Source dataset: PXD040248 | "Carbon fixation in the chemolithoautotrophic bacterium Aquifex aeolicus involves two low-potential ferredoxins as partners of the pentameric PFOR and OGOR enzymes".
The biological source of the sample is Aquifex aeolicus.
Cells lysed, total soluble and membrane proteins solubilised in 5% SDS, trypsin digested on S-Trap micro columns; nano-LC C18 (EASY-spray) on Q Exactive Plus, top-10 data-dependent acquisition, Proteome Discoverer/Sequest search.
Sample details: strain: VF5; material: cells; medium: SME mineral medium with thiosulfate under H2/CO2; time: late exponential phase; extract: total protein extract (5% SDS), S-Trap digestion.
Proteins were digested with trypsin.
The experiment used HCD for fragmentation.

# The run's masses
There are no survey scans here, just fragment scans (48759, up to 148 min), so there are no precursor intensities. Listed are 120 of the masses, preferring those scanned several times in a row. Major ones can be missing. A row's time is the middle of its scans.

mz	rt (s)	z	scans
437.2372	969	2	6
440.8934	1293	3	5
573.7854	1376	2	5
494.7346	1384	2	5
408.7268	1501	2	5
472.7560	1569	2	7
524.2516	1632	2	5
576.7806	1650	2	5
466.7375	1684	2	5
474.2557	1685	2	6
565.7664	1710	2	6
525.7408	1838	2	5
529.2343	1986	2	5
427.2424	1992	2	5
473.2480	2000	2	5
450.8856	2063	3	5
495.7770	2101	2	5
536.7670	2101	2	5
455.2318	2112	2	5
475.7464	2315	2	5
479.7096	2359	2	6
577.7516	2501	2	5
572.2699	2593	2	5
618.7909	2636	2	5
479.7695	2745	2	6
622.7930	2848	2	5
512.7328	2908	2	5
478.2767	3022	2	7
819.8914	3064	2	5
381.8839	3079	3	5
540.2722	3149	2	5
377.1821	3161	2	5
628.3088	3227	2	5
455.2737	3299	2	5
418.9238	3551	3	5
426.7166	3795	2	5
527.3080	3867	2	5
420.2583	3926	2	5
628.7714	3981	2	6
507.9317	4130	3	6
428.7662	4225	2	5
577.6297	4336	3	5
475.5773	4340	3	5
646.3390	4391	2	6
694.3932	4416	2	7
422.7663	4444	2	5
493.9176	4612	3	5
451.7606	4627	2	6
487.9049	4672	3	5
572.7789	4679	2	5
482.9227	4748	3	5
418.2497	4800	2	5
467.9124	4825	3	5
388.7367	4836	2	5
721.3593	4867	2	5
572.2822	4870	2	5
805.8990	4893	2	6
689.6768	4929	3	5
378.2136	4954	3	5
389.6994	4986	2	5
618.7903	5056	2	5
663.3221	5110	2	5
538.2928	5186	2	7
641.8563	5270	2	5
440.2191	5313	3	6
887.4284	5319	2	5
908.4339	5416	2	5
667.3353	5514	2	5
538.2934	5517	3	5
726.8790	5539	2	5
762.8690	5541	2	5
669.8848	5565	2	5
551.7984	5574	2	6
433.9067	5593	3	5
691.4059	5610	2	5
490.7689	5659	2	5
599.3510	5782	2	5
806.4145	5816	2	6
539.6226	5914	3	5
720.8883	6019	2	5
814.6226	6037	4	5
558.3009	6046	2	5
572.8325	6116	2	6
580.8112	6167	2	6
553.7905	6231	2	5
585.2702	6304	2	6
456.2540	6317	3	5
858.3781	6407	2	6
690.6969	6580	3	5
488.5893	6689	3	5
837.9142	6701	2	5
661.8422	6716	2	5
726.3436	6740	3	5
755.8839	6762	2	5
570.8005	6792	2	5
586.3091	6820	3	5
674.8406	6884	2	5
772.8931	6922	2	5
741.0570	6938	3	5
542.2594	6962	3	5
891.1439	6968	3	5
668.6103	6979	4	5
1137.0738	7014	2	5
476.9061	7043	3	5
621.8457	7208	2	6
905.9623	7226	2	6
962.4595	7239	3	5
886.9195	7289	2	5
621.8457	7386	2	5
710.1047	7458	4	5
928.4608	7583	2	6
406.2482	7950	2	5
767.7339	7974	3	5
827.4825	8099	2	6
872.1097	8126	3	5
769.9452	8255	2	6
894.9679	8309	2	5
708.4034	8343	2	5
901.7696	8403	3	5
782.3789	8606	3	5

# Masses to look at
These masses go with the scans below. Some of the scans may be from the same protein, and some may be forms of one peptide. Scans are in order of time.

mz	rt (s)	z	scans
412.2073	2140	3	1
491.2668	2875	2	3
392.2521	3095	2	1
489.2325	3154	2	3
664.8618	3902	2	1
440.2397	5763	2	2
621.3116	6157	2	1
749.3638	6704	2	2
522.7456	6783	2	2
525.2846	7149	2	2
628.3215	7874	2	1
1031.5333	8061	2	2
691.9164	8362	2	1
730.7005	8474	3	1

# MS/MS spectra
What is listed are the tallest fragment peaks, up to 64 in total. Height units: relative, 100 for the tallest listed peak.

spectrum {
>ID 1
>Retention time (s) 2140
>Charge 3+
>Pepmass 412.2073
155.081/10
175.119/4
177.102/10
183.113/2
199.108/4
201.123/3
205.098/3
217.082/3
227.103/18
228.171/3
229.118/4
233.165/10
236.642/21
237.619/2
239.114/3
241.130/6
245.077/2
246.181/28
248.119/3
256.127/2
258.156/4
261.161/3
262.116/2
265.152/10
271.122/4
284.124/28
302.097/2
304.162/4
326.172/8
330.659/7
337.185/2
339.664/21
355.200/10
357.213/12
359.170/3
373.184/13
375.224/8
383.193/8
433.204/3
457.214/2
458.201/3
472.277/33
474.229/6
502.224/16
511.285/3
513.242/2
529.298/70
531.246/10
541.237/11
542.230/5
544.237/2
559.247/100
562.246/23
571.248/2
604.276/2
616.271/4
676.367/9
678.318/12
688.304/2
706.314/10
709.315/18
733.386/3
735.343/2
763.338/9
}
Annotated peaks: 246.181: y2, 375.224: y3, 472.277: y4, 236.642: y4(2+), 529.298: y5, 265.152: y5(2+), 676.367: y6, 733.386: y7, 258.156: b2, 373.184: b3, 502.224: b4, 559.247: b5, 706.314: b6, 763.338: b7, 228.171: y2-H2O, 357.213: y3-H2O, 511.285: y5-H2O, 241.130: b2-NH3, 541.237: b5-H2O, 271.122: b5-H2O(2+), 688.304: b6-H2O, 474.229: a4, 678.318: a6, 735.343: a7, 155.081: internal-GP, 177.102: internal-GF-CO, 199.108: internal-PE-CO, 201.123: internal-EV-CO, 205.098: internal-GF, 217.082: internal-DE-CO, 227.103: internal-PE, 229.118: internal-EV, 245.077: internal-DE, 284.124: internal-GPE, 302.097: internal-DEG, 326.172: internal-PEV, 359.170: internal-GFGP, 383.193: internal-GPEV, 458.201: internal-RDEG
Candidates:
* TRDEGFGPEVK	almost certain

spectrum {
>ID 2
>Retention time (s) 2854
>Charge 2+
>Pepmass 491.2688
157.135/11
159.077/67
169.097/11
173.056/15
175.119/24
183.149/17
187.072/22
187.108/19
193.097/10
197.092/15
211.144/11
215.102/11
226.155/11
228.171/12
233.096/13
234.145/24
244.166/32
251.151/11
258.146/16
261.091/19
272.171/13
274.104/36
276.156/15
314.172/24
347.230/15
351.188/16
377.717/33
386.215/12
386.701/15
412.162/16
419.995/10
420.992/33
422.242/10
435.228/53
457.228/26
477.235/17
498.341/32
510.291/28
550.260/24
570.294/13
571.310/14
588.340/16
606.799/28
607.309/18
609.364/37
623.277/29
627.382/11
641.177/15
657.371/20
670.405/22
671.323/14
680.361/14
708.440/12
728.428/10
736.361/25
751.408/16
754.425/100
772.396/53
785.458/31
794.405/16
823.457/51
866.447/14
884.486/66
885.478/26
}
Annotated peaks: 234.145: y2, 347.230: y3, 510.291: y4, 609.364: y5, 823.457: y7, 159.077: b2, 274.104: b3
Candidates:
* SADVVYISK	highly likely

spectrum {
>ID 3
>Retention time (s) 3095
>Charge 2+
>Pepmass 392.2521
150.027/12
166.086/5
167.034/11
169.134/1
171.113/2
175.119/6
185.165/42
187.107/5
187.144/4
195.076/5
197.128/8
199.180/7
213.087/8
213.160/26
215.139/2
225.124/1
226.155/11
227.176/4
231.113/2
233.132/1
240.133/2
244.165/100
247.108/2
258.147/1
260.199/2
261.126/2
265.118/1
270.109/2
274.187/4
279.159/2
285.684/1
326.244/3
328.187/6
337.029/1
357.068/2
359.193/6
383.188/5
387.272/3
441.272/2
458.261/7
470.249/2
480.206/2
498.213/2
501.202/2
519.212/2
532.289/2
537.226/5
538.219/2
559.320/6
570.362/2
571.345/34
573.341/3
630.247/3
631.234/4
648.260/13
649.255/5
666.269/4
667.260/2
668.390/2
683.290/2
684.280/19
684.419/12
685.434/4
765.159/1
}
Annotated peaks: 244.165: y2, 359.193: y3, 458.261: y4, 571.345: y5, 213.160: b2, 326.244: b3, 226.155: y2-H2O, 185.165: a2, 199.180: internal-LI-CO, 213.087: internal-DP, 227.176: internal-LI, 328.187: internal-IVD, 441.272: internal-LIVD
Candidates:
* VLIVDPK	almost certain

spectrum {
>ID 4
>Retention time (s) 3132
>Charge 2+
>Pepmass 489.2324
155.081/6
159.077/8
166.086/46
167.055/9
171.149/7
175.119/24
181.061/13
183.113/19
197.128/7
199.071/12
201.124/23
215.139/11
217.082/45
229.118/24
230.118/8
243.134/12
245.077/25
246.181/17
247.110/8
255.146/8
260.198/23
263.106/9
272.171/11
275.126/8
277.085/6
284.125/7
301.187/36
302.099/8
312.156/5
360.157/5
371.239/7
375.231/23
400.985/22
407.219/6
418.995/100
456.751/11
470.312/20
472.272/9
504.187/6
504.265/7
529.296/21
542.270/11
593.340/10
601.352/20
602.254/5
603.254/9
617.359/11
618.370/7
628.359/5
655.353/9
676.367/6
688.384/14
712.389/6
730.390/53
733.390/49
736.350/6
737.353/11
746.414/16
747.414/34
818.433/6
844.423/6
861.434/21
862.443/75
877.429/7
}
Against scan 1, this peptide measures about 257.15 Da lighter. The peaks in common include scan 1's y2, y3, y4, y5, y6 and y7. Shifted by that mass: that scan's b4 to 245.077 (b2 here), b5 to 302.099 (b3 here).
Annotated peaks: 246.181: y2, 375.231: y3, 472.272: y4, 529.296: y5, 676.367: y6, 733.390: y7, 862.443: y8, 245.077: b2, 302.099: b3, 844.423: y8-H2O, 217.082: a2, 284.125: internal-GPE
Candidates:
* DEGFGPEVK	almost certain

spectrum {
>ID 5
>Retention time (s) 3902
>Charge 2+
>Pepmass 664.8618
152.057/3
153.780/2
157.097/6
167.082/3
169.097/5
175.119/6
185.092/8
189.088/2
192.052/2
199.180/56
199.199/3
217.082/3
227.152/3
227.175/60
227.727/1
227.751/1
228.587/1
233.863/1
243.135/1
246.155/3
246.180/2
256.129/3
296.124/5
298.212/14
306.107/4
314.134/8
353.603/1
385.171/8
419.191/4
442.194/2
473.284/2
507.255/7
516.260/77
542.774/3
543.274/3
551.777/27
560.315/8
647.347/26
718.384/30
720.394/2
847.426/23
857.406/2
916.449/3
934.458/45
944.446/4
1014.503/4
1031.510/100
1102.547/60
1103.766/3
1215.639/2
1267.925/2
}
Annotated peaks: 175.119: y1, 246.155: y2, 473.284: y4, 560.315: y5, 647.347: y6, 718.384: y7, 847.426: y8, 934.458: y9, 1031.510: y10, 516.260: y10(2+), 1102.547: y11, 551.777: y11(2+), 1215.639: y12, 227.175: b2, 298.212: b3, 916.449: y9-H2O, 507.255: y10-H2O(2+), 542.774: y11-H2O(2+), 199.180: a2, 157.097: internal-PS-CO, 167.082: internal-PS-H2O, 169.097: internal-AP, 185.092: internal-PS, 189.088: internal-SE-CO, 217.082: internal-SE, 256.129: internal-APS, 296.124: internal-PSE-H2O, 314.134: internal-PSE, 385.171: internal-APSE, 543.274: y11-H2O(2+) M+1
Candidates:
* IIAPSEASSNLAR	almost certain

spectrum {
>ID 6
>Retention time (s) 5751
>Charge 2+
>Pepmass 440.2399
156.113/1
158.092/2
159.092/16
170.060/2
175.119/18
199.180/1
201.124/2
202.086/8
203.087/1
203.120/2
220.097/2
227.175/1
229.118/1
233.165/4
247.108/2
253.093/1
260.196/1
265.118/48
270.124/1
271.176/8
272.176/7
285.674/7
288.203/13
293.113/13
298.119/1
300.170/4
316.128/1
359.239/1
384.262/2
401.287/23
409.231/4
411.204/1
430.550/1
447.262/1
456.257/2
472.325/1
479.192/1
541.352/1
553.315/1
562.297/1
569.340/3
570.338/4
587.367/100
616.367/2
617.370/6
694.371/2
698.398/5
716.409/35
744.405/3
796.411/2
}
Annotated peaks: 175.119: y1, 288.203: y2, 587.367: y5, 716.409: y6, 293.113: b2, 158.092: y1-NH3, 271.176: y2-NH3, 570.338: y5-NH3, 285.674: y5-NH3(2+), 698.398: y6-H2O, 265.118: a2
Candidates:
* YENGKLR	highly likely

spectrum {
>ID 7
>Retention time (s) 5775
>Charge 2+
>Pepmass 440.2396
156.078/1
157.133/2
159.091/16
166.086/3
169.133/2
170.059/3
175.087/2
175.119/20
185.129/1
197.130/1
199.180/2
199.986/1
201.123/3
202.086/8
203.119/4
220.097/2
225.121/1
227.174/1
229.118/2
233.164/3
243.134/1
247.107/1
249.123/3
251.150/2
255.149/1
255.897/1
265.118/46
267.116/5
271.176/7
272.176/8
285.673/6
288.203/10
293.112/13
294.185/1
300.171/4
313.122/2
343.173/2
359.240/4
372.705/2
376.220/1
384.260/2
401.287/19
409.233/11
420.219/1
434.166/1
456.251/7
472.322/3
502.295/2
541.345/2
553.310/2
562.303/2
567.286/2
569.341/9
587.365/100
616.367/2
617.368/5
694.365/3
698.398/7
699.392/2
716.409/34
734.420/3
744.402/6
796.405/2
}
The same precursor as scan 6 and at about the same time. The peaks in common include that scan's b2, y1, y2, y5 and y6.
Annotated peaks: 175.119: y1, 288.203: y2, 587.365: y5, 294.185: y5(2+), 716.409: y6, 293.112: b2, 271.176: y2-NH3, 285.673: y5-NH3(2+), 698.398: y6-H2O, 699.392: y6-NH3, 265.118: a2
Candidates:
* YENGKLR	highly likely

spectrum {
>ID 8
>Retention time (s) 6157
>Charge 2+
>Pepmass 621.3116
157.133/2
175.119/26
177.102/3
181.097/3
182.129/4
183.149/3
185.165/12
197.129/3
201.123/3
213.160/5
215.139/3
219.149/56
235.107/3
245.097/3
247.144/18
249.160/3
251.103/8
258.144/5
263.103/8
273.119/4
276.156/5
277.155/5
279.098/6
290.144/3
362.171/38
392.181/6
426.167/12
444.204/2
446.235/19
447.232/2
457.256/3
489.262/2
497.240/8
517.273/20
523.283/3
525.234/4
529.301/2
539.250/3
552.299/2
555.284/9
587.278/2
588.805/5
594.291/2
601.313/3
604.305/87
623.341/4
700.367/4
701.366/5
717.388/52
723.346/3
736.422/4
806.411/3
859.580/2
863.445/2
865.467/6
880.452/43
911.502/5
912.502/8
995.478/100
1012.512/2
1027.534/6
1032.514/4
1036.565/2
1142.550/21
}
Annotated peaks: 175.119: y1, 290.144: y2, 446.235: y4, 517.273: y5, 604.305: y6, 717.388: y7, 880.452: y8, 995.478: y9, 1142.550: y10, 247.144: b2, 362.171: b3, 525.234: b4, 273.119: y2-NH3, 587.278: y6-NH3, 700.367: y7-NH3, 219.149: a2, 497.240: a4, 201.123: internal-LS, 235.107: internal-FD-CO, 249.160: internal-YL-CO, 251.103: internal-DY-CO, 263.103: internal-FD, 277.155: internal-YL, 279.098: internal-DY, 392.181: internal-DYL, 426.167: internal-FDY, 539.250: internal-FDYL
Candidates:
* VFDYLSAGVDR	almost certain

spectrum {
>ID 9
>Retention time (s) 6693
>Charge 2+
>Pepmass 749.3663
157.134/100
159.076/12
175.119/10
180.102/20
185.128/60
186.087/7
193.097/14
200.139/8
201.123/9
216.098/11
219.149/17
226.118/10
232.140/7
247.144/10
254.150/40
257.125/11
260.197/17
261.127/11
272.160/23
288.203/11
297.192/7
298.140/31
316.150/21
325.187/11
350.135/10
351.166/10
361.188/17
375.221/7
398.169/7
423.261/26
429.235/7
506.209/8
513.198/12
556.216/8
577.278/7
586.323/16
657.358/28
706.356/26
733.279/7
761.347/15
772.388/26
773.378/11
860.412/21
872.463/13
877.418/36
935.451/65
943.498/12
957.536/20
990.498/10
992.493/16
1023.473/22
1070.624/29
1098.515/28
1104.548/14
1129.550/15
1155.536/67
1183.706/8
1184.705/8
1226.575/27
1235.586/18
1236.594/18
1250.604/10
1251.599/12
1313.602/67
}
Annotated peaks: 260.197: y2, 423.261: y3, 586.323: y4, 657.358: y5, 772.388: y6, 935.451: y7, 1098.515: y8, 1155.536: y9, 1226.575: y10, 1313.602: y11, 185.128: b2, 272.160: b3, 254.150: b3-H2O, 325.187: b4-H2O, 157.134: a2, 159.076: internal-SA, 201.123: internal-LS, 216.098: internal-SAG, 350.135: internal-YDA, 398.169: internal-AYY, 513.198: internal-YYDA
Candidates:
* ALSAGYYDAYYLK	almost certain

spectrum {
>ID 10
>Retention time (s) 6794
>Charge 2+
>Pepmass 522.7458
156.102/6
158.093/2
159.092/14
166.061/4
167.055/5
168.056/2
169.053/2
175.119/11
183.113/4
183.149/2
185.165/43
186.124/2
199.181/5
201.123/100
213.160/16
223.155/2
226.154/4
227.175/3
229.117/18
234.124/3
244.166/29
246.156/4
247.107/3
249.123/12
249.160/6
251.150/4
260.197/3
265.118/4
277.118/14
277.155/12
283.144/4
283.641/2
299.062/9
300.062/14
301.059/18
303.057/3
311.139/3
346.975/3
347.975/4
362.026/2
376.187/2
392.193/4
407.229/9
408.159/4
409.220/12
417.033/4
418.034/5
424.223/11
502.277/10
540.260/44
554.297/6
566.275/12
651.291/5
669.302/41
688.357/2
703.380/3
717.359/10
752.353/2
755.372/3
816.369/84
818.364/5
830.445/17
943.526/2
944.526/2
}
Annotated peaks: 175.119: y1, 246.156: y2, 409.220: y3, 540.260: y4, 669.302: y5, 816.369: y6, 229.117: b2, 376.187: b3, 158.093: y1-NH3, 392.193: y3-NH3, 651.291: y5-H2O, 201.123: a2, 249.123: internal-FE-CO, 277.118: internal-FE, 408.159: internal-FEM
Candidates:
* DIFEMYAR	almost certain

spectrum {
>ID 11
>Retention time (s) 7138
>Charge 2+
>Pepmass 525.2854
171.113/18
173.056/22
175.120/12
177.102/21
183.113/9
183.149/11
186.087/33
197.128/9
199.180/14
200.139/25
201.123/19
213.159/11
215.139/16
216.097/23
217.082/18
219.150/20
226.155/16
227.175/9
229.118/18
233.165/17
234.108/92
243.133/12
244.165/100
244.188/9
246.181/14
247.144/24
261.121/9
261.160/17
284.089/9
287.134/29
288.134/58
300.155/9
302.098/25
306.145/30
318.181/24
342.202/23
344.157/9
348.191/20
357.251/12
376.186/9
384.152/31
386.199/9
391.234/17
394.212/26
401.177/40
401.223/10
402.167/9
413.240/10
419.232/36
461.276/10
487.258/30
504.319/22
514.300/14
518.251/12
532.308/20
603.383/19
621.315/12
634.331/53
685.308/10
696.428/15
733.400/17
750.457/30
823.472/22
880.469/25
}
Annotated peaks: none
Candidates: not identified
A peptide near this m/z would explain some peaks: DGEFVFIPK [z=2] - 173.056: b2, 244.165: y2, 302.098: b3, 357.251: y3, 504.319: y4, 603.383: y5, 750.457: y6

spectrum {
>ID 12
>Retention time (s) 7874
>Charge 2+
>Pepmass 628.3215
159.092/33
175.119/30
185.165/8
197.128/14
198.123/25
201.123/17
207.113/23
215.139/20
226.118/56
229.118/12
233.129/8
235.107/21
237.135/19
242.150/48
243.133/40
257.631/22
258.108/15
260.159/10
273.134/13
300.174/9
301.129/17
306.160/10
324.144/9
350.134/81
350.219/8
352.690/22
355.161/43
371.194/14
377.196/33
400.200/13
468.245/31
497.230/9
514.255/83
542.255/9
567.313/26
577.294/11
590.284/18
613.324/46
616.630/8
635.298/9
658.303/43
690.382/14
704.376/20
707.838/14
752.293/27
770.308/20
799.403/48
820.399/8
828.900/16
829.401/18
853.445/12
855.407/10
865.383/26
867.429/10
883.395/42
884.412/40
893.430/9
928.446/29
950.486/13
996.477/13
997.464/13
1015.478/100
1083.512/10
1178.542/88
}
Annotated peaks: 260.159: y2, 324.144: b2, 770.308: b6, 883.395: b7, 996.477: b8, 242.150: y2-H2O, 243.133: y2-NH3, 752.293: b6-H2O, 865.383: b7-H2O, 159.092: immonium W
Candidates:
* HWDETTLLQI	more likely than not

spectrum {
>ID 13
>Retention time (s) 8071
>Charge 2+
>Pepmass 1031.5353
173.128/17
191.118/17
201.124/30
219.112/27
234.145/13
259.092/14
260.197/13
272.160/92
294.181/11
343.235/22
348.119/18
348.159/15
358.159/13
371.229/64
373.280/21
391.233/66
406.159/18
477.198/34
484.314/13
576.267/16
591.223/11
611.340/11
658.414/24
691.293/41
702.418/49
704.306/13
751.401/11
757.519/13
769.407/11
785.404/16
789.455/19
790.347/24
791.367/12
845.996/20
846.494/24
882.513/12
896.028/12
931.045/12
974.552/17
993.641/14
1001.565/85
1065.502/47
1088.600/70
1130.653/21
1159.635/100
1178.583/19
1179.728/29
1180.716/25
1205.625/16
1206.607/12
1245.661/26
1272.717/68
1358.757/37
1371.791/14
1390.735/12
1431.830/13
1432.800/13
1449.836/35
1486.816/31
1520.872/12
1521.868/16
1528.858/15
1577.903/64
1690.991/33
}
Annotated peaks: 294.181: y2, 391.233: y3, 702.418: y6, 1001.565: y9, 1088.600: y10, 1159.635: y11, 1272.717: y12, 1371.791: y13, 1486.816: y14, 219.112: b2, 348.159: b3, 477.198: b4, 576.267: b5, 691.293: b6, 191.118: a2, 358.159: internal-EEV, 406.159: internal-FEE, 611.340: internal-PTTPTL
Candidates:
* AFEEVDVIASPTTPTLPFK	highly likely
Probable second peptide in the scan: TVAVIGAGNVGEHVASLILLK [z=2] - 201.124: b2, 260.197: y2, 272.160: b3, 371.229: b4, 373.280: y3, 484.314: b5, 757.519: y7, 993.641: y9, 1205.625: b13, 1449.836: y14, 1520.872: y15, 1577.903: y16, 1690.991: y17

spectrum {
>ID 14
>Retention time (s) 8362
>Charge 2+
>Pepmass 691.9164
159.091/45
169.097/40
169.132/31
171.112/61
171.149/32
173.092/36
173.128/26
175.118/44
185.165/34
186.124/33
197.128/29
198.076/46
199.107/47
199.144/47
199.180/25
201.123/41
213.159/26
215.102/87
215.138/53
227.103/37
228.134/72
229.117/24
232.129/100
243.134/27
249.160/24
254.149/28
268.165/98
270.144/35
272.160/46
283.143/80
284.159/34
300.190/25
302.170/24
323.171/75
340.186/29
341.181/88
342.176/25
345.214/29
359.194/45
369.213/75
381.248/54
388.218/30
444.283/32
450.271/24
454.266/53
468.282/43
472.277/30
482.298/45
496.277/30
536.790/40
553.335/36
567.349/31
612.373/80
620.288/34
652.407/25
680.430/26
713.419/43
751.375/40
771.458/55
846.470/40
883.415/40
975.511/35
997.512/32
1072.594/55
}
Annotated peaks: none
Candidates: no confident match

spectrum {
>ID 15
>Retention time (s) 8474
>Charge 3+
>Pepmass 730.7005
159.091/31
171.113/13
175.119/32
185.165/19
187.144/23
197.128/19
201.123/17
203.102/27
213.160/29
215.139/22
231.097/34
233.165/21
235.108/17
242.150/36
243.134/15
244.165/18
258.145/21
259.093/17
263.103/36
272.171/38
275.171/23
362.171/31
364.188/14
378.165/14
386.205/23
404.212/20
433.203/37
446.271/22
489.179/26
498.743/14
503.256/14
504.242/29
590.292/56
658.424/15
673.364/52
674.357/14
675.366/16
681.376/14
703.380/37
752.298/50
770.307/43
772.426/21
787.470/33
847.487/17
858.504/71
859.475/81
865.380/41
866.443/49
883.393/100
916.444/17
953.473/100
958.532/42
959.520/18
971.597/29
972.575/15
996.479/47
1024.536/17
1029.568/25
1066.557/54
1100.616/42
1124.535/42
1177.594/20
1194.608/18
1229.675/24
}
Annotated peaks: 275.171: y2, 404.212: y3, 590.292: y4, 703.380: y5, 866.443: y6, 953.473: y7, 1066.557: y8, 1194.608: y9, 770.307: b6, 883.393: b7, 996.479: b8, 498.743: b8(2+), 1124.535: b9, 258.145: y2-NH3, 386.205: y3-H2O, 1177.594: y9-NH3, 752.298: b6-H2O, 865.380: b7-H2O, 187.144: internal-TL-CO, 197.128: internal-TL-H2O, 201.123: internal-IS, 203.102: internal-TT, 215.139: internal-TL, 231.097: internal-ET, 242.150: internal-LQ, 364.188: internal-ISY, 159.091: immonium W
Candidates:
* HWDETTLLQISYLWEQK	almost certain

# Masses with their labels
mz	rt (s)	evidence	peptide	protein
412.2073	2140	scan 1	TRDEGFGPEVK	gatA
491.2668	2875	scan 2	SADVVYISK	Putative restriction endonuclease domain-containing protein (O66453)
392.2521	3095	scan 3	VLIVDPK	Putative restriction endonuclease domain-containing protein (O66453)
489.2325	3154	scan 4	DEGFGPEVK	gatA
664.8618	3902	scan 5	IIAPSEASSNLAR	gatA
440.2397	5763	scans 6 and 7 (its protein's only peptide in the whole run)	YENGKLR	otnA (rests on one peptide)
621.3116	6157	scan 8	VFDYLSAGVDR	Putative restriction endonuclease domain-containing protein (O66453)
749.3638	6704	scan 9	ALSAGYYDAYYLK	gatA
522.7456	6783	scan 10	DIFEMYAR	gatA
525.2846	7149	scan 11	unknown	-
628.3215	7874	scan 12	HWDETTLLQI (uncertain)	gatA, if the peptide is right
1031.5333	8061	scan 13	AFEEVDVIASPTTPTLPFK	gatA
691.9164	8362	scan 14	unknown	-
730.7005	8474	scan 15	HWDETTLLQISYLWEQK	gatA

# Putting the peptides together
- Scans 1, 4, 5, 9, 10, 13 and 15: 7 peptides of Glutamyl-tRNA(Gln) amidotransferase subunit A (gatA, O66610). These scans cover residues 304-316, 331-349, 358-370, 385-403 and 452-468 of its 478 residues. Scan 12 may belong here too.
- Scans 2, 3 and 8: 3 peptides of Putative restriction endonuclease domain-containing protein (aq_037, O66453). These scans cover residues 76-84 and 119-136 of its 175 residues.